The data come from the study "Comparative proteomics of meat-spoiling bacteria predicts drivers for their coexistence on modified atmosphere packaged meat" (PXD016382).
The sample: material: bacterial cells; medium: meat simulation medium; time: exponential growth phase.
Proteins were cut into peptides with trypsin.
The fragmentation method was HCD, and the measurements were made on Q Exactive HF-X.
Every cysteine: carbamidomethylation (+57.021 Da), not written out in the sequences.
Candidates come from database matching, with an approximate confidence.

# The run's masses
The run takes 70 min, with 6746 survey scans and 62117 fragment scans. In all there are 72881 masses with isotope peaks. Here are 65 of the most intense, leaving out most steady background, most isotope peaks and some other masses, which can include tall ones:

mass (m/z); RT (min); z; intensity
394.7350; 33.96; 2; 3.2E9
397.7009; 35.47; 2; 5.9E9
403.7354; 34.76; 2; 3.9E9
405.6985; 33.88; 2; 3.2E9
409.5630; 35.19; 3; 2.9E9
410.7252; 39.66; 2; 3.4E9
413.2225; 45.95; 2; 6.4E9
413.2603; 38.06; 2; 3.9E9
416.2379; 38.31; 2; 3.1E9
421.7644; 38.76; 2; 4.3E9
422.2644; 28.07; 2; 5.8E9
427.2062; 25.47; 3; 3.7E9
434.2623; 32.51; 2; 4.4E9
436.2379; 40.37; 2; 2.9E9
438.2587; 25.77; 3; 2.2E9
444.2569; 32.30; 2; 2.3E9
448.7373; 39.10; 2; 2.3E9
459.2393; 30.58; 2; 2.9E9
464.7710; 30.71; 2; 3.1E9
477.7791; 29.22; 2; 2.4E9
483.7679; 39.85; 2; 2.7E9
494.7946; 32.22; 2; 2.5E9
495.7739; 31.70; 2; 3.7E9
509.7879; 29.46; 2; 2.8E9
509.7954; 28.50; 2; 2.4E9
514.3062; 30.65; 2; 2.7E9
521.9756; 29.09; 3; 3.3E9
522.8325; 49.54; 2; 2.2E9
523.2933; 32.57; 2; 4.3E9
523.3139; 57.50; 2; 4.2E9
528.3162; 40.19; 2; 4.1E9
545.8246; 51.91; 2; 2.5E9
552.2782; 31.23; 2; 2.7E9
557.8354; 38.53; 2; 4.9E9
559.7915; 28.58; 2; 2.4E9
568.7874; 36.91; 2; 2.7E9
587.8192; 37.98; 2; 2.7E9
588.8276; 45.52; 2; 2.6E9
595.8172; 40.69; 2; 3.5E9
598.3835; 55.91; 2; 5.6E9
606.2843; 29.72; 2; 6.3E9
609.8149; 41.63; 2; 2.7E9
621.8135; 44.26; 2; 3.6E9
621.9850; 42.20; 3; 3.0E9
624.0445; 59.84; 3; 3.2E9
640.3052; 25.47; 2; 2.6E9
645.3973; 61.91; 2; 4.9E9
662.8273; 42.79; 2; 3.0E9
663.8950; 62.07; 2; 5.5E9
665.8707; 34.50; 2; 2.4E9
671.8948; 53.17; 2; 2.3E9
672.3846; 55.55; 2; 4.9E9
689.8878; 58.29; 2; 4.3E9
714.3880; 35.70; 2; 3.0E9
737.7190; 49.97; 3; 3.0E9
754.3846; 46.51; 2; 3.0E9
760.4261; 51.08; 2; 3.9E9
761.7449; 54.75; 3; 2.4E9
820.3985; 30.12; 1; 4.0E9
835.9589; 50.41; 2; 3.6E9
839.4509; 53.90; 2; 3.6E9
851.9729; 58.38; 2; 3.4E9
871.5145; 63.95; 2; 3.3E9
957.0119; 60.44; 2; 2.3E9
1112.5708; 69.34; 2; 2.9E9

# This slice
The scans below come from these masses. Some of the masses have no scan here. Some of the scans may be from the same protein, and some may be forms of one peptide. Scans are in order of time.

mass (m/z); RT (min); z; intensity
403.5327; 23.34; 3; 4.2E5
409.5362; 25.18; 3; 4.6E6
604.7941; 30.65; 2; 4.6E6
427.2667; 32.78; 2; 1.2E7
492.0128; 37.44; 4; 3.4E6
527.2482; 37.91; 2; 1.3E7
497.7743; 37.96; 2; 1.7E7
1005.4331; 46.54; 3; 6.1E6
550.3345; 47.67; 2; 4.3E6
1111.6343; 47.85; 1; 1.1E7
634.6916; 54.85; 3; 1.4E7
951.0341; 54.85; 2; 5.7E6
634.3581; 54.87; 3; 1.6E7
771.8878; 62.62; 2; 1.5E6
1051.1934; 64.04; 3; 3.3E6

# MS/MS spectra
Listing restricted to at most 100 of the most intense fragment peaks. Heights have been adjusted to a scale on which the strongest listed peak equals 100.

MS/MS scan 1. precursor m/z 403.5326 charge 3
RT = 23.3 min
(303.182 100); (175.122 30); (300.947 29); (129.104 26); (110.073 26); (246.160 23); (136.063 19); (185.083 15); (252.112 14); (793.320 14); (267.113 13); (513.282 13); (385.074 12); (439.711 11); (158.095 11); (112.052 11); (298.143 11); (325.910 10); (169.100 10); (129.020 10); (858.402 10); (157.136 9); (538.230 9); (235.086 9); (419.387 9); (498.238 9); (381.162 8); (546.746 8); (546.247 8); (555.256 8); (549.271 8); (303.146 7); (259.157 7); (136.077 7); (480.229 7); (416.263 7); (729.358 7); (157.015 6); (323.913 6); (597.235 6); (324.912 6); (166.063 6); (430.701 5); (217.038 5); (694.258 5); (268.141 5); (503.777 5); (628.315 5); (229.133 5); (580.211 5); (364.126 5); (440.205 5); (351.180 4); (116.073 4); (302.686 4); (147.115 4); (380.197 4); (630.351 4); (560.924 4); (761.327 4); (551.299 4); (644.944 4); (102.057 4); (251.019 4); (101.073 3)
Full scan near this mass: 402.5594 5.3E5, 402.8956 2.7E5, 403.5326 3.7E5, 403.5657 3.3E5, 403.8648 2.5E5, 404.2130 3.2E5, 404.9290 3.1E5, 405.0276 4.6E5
Top candidate: VNHETDN(-nh3)IGAR (75%)
Assigned peaks:
mz,ion
175.122,y1
246.160,y2
303.182,y3
416.263,y4
513.282,y5
628.315,y6
729.358,y7
858.402,y8
498.238,y9^2
555.256,y10^2
351.180,b3
480.229,b4
793.320,b7
158.095,y1-17
229.133,y2-17
546.247,y10-18^2
546.746,y10-17^2
252.112,internal NH
267.113,internal HE
102.057,E immonium
110.073,H immonium

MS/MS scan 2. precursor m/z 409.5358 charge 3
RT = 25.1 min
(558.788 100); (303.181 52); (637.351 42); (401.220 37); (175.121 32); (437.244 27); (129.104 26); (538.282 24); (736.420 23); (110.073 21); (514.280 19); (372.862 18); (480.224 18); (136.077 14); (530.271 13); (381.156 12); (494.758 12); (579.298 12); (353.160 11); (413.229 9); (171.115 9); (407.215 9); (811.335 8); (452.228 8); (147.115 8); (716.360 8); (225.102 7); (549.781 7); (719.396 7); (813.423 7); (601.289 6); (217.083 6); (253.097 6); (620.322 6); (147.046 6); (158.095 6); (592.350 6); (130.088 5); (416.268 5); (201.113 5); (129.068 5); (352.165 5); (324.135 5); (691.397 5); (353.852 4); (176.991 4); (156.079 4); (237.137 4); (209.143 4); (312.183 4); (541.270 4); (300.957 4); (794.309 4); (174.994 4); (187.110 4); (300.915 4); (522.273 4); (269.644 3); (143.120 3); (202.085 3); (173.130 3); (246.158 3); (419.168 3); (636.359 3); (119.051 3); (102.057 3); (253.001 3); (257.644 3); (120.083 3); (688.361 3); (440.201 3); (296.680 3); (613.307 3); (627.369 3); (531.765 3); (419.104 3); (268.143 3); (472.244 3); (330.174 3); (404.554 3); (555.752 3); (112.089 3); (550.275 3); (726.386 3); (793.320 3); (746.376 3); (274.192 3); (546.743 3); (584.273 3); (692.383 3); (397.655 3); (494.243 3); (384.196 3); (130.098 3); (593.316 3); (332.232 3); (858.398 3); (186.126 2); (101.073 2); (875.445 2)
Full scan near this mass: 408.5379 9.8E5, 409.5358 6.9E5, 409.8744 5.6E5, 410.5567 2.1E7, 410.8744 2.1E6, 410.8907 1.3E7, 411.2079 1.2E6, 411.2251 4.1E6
Top candidate: VN(deam)HETDNIGAR (85%); else VNHETDN(deam)IGAR (10%)
These differ only in where the modification sits.
Assigned peaks for the leading candidate:
mz,ion
175.121,y1
246.158,y2
303.181,y3
416.268,y4
746.376,y7
875.445,y8
352.165,b3
811.335,b7
158.095,y1-17
858.398,y8-17
555.752,y10-17^2
793.320,b7-18
794.309,b7-17
397.655,b7-17^2
187.110,a2
102.057,E immonium
110.073,H immonium
112.089,R-17 immonium

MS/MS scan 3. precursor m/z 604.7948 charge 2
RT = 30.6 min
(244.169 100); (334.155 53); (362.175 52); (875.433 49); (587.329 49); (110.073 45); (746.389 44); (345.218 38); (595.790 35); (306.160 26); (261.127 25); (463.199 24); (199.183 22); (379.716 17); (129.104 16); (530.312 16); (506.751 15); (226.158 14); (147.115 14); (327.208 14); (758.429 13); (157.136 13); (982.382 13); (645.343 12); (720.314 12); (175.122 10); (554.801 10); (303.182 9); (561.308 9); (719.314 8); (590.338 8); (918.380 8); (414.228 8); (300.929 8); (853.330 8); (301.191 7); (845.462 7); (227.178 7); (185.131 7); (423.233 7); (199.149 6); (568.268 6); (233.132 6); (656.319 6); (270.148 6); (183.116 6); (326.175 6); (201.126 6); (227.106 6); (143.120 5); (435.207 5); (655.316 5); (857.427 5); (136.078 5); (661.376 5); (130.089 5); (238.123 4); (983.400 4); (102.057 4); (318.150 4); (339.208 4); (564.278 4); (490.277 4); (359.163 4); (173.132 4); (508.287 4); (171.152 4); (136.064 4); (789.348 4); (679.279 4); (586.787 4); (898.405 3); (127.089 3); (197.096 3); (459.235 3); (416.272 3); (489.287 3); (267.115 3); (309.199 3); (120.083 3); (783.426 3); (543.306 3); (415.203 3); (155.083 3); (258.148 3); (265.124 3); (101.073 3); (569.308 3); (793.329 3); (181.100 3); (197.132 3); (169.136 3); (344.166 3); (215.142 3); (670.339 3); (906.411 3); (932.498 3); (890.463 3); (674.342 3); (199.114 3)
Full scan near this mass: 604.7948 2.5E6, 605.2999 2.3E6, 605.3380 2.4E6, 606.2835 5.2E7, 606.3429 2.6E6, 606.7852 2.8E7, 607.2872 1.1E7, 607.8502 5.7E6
Relative to scan 2, the neutral mass is about 18.01 Da lighter. Shared peaks include scan 2's y1, y3, y4, y7 and y8. Shifted by that mass: that scan's b3 to 334.155, b7 to 793.329.
Top candidate: VN(-nh3)HETDNIGAR (75%)
Assigned peaks:
mz,ion
175.122,y1
303.182,y3
416.272,y4
530.312,y5
645.343,y6
746.389,y7
875.433,y8
506.751,y9^2
197.096,b2
334.155,b3
463.199,b4
679.279,b6
793.329,b7
906.411,b8
857.427,y8-18
306.160,a3
435.207,a4
595.790,precursor-18^2
102.057,E immonium
110.073,H immonium

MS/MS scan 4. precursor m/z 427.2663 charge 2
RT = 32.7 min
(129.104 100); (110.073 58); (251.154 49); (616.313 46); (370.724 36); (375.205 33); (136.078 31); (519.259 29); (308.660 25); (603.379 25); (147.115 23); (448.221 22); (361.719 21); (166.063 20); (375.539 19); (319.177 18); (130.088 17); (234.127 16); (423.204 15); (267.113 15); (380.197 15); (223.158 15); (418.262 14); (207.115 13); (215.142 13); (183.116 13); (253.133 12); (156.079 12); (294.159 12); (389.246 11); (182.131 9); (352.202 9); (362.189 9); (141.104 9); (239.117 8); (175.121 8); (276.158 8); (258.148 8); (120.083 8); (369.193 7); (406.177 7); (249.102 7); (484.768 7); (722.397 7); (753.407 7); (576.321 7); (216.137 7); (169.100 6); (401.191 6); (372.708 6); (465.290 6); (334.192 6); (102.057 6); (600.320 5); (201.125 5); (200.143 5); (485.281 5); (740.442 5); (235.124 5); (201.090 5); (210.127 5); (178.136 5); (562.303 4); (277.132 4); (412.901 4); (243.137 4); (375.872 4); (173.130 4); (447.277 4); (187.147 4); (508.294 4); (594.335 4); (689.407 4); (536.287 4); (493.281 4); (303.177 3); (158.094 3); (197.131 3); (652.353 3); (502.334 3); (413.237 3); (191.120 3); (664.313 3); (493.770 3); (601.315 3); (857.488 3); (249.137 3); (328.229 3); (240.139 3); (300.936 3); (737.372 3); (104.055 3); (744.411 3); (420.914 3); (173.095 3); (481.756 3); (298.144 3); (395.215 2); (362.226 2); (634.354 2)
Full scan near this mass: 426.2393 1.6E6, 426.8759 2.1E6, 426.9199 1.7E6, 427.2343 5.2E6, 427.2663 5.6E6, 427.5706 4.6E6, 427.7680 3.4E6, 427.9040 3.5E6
Top candidate: LHTILEK (99%)
Assigned peaks:
mz,ion
147.115,y1
276.158,y2
389.246,y3
502.334,y4
603.379,y5
740.442,y6
370.724,y6^2
251.154,b2
352.202,b3
465.290,b4
129.104,y1-18
130.088,y1-17
258.148,y2-18
361.719,y6-18^2
334.192,b3-18
447.277,b4-18
689.407,b6-18
223.158,a2
418.262,precursor-18^2
328.229,internal TIL
102.057,E immonium
110.073,H immonium

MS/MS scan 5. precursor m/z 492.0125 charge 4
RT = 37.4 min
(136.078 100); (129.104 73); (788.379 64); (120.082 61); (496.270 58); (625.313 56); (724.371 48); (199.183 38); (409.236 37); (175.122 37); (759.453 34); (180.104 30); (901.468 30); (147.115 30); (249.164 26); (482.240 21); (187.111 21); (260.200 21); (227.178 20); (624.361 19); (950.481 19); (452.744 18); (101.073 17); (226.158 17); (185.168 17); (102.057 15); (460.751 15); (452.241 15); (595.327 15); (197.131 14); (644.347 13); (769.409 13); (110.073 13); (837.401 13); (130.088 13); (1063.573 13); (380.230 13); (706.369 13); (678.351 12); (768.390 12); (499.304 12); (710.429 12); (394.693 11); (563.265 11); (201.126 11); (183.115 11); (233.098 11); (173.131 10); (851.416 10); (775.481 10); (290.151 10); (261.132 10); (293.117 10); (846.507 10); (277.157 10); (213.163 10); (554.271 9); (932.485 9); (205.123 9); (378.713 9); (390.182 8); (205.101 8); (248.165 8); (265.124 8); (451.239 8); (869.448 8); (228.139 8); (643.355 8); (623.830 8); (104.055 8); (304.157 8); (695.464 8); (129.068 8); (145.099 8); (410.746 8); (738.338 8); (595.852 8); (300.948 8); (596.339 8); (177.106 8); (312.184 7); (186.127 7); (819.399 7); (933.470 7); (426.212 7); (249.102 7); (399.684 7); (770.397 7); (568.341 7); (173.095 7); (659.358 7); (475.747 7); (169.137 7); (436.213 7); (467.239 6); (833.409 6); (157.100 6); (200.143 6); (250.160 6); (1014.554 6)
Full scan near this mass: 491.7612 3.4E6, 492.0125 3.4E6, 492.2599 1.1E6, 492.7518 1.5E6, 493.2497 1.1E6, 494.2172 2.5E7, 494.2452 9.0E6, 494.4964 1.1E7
Top candidate: unassigned

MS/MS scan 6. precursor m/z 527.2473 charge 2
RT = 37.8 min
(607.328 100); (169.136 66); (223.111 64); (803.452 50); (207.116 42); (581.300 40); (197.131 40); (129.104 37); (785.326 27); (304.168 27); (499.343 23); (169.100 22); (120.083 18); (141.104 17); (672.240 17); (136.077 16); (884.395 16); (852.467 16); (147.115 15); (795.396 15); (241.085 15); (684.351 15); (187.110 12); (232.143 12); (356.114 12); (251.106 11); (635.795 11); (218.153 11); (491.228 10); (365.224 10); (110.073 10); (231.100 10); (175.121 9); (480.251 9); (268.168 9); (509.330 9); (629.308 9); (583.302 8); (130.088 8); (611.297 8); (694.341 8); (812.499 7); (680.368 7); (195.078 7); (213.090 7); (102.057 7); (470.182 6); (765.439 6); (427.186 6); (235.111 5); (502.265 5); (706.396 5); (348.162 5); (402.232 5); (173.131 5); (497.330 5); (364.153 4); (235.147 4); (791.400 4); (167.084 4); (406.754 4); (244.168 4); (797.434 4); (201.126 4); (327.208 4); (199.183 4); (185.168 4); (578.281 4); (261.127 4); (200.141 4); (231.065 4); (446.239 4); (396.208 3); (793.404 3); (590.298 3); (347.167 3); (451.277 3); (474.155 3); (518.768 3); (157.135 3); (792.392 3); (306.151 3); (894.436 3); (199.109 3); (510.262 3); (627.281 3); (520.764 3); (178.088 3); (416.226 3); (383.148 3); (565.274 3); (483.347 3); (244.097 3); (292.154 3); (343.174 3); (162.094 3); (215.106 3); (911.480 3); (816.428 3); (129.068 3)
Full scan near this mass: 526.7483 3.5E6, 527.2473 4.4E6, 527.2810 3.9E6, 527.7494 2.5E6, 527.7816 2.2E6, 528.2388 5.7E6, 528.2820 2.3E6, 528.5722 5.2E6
Top candidate: EEDVTDFAK (99%)
Assigned peaks:
mz,ion
147.115,y1
218.153,y2
365.224,y3
480.251,y4
581.300,y5
680.368,y6
795.396,y7
129.104,y1-18
130.088,y1-17
200.141,y2-18
201.126,y2-17
241.085,b2-18
356.114,b3-18
102.057,a1
231.100,a2
120.083,F immonium
Probably co-isolated: SYPVPYTAR [z=2] - y1 175.121, b2 251.106, b3 348.162, y5 607.328, y6 706.396, y7 803.452

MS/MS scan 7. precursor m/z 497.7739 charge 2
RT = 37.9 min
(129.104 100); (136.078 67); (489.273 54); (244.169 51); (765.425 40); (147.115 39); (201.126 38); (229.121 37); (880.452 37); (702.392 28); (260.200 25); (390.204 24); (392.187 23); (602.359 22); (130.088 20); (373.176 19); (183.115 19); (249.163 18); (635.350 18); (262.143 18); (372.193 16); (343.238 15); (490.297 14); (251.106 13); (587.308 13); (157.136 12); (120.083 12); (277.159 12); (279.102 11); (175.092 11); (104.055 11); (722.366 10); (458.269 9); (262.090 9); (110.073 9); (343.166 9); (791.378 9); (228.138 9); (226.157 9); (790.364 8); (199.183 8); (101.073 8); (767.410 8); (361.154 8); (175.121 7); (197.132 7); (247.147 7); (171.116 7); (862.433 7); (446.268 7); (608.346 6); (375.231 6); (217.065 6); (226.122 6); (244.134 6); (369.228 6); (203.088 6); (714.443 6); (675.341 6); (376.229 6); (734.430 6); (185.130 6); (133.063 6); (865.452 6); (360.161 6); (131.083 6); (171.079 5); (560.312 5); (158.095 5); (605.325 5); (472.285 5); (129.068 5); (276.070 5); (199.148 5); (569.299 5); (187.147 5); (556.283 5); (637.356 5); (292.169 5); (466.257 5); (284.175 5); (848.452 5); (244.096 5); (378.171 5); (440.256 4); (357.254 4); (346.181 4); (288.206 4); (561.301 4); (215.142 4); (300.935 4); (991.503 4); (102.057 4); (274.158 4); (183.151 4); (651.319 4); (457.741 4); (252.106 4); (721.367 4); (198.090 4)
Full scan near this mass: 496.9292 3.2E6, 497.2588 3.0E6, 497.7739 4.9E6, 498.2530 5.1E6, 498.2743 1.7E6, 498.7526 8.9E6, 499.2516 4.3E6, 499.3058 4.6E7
Top candidate: IDYIVQDK isolated at M+1 (99%)
Assigned peaks:
mz,ion
147.115,y1
262.143,y2
390.204,y3
489.273,y4
602.359,y5
765.425,y6
880.452,y7
229.121,b2
392.187,b3
129.104,y1-18
130.088,y1-17
244.134,y2-18
372.193,y3-18
373.176,y3-17
201.126,a2
343.166,internal VQD
376.229,internal YIV
101.073,Q immonium
136.078,Y immonium

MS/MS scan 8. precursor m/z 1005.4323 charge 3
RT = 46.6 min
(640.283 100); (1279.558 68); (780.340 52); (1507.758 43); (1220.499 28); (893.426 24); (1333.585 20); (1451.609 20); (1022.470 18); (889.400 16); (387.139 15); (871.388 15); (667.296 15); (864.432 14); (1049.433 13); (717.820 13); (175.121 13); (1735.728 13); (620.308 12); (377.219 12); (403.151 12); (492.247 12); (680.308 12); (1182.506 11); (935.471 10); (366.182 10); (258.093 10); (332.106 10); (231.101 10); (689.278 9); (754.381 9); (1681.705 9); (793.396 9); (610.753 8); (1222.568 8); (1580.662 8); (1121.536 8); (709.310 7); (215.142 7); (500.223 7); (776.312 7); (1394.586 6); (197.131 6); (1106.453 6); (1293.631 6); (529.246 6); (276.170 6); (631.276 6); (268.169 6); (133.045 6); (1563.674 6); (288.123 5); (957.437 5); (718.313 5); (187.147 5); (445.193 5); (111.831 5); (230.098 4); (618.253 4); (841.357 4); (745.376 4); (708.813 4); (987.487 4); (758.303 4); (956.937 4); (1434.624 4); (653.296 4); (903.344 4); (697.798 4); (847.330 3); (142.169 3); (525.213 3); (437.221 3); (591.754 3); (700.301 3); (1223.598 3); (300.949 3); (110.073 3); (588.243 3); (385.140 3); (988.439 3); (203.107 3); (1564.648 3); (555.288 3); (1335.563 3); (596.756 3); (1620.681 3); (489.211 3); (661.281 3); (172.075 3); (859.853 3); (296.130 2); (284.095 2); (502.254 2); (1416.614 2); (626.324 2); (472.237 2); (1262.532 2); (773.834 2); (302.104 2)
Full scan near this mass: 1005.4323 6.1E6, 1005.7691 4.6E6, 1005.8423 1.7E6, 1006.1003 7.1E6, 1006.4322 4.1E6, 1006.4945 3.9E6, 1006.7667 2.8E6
Top candidate: DLHYCSICGNITEGDPCEICQDTTR (99%)
Assigned peaks:
mz,ion
175.121,y1
276.170,y2
377.219,y3
492.247,y4
620.308,y5
780.340,y6
893.426,y7
1022.470,y8
1182.506,y9
591.754,y9^2
1279.558,y10
640.283,y10^2
1394.586,y11
697.798,y11^2
1451.609,y12
1580.662,y13
1681.705,y14
841.357,y14^2
366.182,b3
529.246,b4
689.278,b5
776.312,b6
889.400,b7
1049.433,b8
1106.453,b9
1220.499,b10
610.753,b10^2
1333.585,b11
667.296,b11^2
1434.624,b12
717.820,b12^2
1563.674,b13
1735.728,b15
1262.532,y10-17
631.276,y10-18^2
758.303,b6-18
871.388,b7-18
1416.614,b12-18
708.813,b12-18^2
709.310,b12-17^2
773.834,b13-17^2
859.853,b15-17^2
661.281,a5
172.075,internal GN
187.147,internal IT-28
197.131,internal IT-18
203.107,internal TT
215.142,internal IT
230.098,internal PC-28
231.101,internal TE
258.093,internal PC
288.123,internal TEG
302.104,internal EGD
332.106,internal CGN
387.139,internal PCE
403.151,internal TEGD
445.193,internal ICGN
500.223,internal PCEI
110.073,H immonium
133.045,C(cam) immonium

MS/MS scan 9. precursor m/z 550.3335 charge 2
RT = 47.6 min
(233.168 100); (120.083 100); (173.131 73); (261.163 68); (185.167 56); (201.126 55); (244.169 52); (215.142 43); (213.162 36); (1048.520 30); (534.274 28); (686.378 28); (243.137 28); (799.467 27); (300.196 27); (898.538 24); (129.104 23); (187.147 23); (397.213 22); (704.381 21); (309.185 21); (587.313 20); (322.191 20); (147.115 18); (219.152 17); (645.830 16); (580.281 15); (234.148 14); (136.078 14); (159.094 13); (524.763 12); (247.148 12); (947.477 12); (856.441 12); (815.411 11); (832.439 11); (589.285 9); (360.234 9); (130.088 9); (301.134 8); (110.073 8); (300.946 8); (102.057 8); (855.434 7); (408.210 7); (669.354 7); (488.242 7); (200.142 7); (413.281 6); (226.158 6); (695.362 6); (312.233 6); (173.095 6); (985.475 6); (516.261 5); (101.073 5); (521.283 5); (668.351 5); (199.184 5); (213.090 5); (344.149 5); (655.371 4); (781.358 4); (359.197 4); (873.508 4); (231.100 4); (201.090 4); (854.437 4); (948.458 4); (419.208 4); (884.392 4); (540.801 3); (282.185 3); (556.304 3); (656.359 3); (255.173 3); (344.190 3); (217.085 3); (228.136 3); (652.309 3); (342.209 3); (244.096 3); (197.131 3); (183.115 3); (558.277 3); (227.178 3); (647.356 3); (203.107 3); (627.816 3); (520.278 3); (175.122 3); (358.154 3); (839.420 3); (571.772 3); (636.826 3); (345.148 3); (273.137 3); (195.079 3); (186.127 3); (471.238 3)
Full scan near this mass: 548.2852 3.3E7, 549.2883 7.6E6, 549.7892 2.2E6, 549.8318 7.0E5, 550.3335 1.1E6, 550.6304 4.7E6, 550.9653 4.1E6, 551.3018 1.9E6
Top candidate: SIVLVVEDPK isolated at M+1 (99%)
Assigned peaks:
mz,ion
147.115,y1
244.169,y2
359.197,y3
488.242,y4
587.313,y5
686.378,y6
799.467,y7
898.538,y8
201.126,b2
300.196,b3
413.281,b4
129.104,y1-18
130.088,y1-17
226.158,y2-18
669.354,y6-17
183.115,b2-18
282.185,b3-18
173.131,a2
312.233,internal VLV
344.149,internal VED
102.057,E immonium

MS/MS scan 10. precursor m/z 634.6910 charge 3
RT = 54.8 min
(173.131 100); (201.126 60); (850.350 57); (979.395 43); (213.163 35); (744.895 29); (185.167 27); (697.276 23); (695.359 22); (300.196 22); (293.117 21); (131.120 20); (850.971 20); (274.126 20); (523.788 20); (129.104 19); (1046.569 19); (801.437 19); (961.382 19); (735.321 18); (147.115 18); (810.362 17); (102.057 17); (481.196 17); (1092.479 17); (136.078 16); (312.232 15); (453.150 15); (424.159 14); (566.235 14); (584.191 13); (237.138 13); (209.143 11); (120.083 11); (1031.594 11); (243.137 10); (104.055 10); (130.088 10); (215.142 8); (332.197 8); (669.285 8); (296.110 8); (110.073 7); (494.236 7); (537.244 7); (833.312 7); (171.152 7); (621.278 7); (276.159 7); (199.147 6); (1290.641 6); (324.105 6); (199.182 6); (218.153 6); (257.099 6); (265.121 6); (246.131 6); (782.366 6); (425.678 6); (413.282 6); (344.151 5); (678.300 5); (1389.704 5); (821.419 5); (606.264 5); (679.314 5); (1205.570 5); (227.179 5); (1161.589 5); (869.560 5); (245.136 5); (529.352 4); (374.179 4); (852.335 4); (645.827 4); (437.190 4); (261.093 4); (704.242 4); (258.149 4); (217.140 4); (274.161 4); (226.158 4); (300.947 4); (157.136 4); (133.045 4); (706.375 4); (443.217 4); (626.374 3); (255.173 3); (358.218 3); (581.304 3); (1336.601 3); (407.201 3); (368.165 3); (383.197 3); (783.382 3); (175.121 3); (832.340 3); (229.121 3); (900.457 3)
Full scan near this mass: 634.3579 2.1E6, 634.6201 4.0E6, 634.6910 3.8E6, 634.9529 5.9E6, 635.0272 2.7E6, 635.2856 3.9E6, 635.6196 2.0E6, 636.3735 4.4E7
Top candidate: SIVLVVEDPKDVISMEK isolated at M+1 (99%)
Assigned peaks:
mz,ion
147.115,y1
276.159,y2
407.201,y3
494.236,y4
821.419,y7
1046.569,y9
523.788,y9^2
1161.589,y10
581.304,y10^2
1290.641,y11
645.827,y11^2
1389.704,y12
695.359,y12^2
744.895,y13^2
801.437,y14^2
850.971,y15^2
201.126,b2
300.196,b3
413.282,b4
129.104,y1-18
130.088,y1-17
258.149,y2-18
173.131,a2
312.232,internal VLV
344.151,internal VED
443.217,internal VVED
102.057,E immonium
104.055,M immonium

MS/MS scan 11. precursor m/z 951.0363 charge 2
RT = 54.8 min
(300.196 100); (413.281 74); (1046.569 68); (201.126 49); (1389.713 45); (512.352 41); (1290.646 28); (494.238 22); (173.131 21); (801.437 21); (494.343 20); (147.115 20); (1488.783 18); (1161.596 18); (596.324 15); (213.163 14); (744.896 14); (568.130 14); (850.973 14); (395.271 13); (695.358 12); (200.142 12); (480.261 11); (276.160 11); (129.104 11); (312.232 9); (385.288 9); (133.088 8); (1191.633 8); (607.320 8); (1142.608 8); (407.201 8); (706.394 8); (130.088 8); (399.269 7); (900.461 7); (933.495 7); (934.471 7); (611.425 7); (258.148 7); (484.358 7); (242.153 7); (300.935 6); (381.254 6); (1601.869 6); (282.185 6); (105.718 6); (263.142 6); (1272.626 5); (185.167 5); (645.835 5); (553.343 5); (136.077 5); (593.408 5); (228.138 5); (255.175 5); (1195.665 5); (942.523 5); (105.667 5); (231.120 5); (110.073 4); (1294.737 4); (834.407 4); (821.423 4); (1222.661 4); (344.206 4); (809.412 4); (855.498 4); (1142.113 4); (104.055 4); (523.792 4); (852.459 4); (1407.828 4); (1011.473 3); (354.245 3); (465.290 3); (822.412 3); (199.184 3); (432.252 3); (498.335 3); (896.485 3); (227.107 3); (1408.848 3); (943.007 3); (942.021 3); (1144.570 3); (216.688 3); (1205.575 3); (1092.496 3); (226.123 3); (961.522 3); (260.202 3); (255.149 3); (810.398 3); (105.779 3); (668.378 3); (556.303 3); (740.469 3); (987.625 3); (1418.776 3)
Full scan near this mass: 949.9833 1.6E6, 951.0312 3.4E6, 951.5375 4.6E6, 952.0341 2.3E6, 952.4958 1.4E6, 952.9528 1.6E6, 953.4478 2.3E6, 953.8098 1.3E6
Top candidate: SIVLVVEDPKDVISMEK (99%)
Assigned peaks:
mz,ion
147.115,y1
276.160,y2
407.201,y3
494.238,y4
607.320,y5
706.394,y6
821.423,y7
1046.569,y9
523.792,y9^2
1161.596,y10
1290.646,y11
1389.713,y12
695.358,y12^2
1488.783,y13
744.896,y13^2
1601.869,y14
801.437,y14^2
850.973,y15^2
201.126,b2
300.196,b3
413.281,b4
512.352,b5
611.425,b6
740.469,b7
855.498,b8
1195.665,b11
1294.737,b12
1407.828,b13
129.104,y1-18
130.088,y1-17
258.148,y2-18
1144.570,y10-17
1272.626,y11-18
282.185,b3-18
395.271,b4-18
494.343,b5-18
593.408,b6-18
173.131,a2
385.288,a4
484.358,a5
942.021,precursor-18^2
942.523,precursor-17^2
185.167,internal IV-28
213.163,internal IV
312.232,internal VLV
553.343,internal PKDVI
104.055,M immonium

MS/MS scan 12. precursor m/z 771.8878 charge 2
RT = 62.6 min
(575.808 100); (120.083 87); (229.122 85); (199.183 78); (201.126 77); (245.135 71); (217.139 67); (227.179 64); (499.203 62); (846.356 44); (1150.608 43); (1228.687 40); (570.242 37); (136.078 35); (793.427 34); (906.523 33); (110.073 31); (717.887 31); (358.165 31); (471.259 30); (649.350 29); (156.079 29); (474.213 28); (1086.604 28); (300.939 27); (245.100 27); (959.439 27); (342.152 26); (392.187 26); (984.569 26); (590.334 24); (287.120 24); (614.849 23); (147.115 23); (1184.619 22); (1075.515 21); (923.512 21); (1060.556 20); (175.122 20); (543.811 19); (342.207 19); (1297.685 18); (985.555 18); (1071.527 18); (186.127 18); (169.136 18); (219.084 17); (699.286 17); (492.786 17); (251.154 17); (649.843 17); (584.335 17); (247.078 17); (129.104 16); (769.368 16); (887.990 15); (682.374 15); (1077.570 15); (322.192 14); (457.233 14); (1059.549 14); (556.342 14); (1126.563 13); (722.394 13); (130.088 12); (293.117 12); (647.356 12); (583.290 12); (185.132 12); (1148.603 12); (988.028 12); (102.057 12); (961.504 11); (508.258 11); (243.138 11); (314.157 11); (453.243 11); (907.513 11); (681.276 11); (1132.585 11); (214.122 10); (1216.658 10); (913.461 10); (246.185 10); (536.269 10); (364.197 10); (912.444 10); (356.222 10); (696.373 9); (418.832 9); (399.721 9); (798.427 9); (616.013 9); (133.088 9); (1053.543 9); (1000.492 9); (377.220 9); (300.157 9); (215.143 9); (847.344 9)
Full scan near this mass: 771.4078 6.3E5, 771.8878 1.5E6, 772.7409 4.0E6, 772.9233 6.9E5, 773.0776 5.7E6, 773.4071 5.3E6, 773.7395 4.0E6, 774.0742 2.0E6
Top candidate: LLEDLLFEAPDMH (99%)
Assigned peaks:
mz,ion
156.079,y1
287.120,y2
499.203,y4
570.242,y5
699.286,y6
846.356,y7
959.439,y8
227.179,b2
356.222,b3
584.335,b5
681.276,y6-18
453.243,b4-18
199.183,a2
556.342,a5
342.207,internal DLL
358.165,internal LED
102.057,E immonium
110.073,H immonium
120.083,F immonium

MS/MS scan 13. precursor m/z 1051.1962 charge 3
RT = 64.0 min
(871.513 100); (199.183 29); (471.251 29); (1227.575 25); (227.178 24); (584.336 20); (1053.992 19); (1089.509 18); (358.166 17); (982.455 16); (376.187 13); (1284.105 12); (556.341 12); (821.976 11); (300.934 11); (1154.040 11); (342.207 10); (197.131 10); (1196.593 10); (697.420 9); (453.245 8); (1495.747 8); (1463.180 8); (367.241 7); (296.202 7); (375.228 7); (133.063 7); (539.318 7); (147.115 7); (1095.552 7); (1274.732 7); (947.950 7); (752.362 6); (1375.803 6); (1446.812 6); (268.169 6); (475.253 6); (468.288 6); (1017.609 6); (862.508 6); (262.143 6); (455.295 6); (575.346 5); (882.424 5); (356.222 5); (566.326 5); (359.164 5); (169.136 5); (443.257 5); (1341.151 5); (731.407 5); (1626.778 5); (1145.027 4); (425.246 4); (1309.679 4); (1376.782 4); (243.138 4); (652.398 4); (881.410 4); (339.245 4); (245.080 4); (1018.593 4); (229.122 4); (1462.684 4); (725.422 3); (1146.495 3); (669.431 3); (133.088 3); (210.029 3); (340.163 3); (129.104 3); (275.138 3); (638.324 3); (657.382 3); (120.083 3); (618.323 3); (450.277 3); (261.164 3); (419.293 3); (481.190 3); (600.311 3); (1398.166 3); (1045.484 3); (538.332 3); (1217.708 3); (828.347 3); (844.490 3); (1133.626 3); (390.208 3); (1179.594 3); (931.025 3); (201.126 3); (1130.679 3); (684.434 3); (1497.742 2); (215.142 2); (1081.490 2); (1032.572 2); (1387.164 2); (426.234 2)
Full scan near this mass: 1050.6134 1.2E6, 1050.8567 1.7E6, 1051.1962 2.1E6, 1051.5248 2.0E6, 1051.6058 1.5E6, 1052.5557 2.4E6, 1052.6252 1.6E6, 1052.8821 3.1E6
Top candidate: LLEDLLFEAPDMHMGEITITENYVNDK isolated at M+1 (90%)
Assigned peaks:
mz,ion
147.115,y1
262.143,y2
376.187,y3
475.253,y4
638.324,y5
752.362,y6
881.410,y7
982.455,y8
1095.552,y9
1196.593,y10
1309.679,y11
1495.747,y13
1626.778,y14
882.424,y15^2
947.950,y16^2
1053.992,y18^2
1089.509,y19^2
1154.040,y20^2
1227.575,y21^2
1284.105,y22^2
1398.166,y24^2
1462.684,y25^2
227.178,b2
356.222,b3
471.251,b4
584.336,b5
697.420,b6
844.490,b7
129.104,y1-18
359.164,y3-17
1045.484,y18-17^2
1145.027,y20-18^2
453.245,b4-18
566.326,b5-18
199.183,a2
443.257,a4
556.341,a5
669.431,a6
197.131,internal IT-18
201.126,internal DL-28
215.142,internal IT
229.122,internal DL
243.138,internal LE
245.080,internal ED
261.164,internal LF
342.207,internal DLL
358.166,internal LED
390.208,internal LFE
481.190,internal PDMH
120.083,F immonium
1463.180,y25^2+i

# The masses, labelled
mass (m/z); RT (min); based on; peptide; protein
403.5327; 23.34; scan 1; VNHETDN(-nh3)IGAR (uncertain); hslU, if the peptide is right
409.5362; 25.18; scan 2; VN(deam)HETDNIGAR (site uncertain); hslU
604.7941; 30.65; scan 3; VN(-nh3)HETDNIGAR (uncertain); hslU, if the peptide is right
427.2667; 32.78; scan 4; LHTILEK; hslU
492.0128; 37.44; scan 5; unknown; -
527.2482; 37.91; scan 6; EEDVTDFAK; recR
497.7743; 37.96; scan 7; IDYIVQDK isolated at M+1; hslU
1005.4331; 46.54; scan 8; DLHYCSICGNITEGDPCEICQDTTR; recR
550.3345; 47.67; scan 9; SIVLVVEDPK isolated at M+1; recR
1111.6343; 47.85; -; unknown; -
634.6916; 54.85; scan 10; SIVLVVEDPKDVISMEK isolated at M+1; recR
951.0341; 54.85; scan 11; SIVLVVEDPKDVISMEK; recR
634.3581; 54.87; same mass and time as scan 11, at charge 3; SIVLVVEDPKDVISMEK; recR
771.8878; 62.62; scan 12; LLEDLLFEAPDMH; hslU
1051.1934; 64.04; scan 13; LLEDLLFEAPDMHMGEITITENYVNDK isolated at M+1; hslU

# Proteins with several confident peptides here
- Scans 2, 4, 7, 12 and 13: 5 peptides of ATP-dependent protease ATPase subunit HslU (hslU, A0AAW8RD43). These scans cover residues 412-422 and 424-465 of its 472 residues. Scans 1 and 3 may belong here too.
- Scans 6, 8, 9, 10 and 11: 4 peptides of Recombination protein RecR (recR, A0A4R9CJ58). These scans cover residues 37-45, 53-77 and 80-96 of its 198 residues.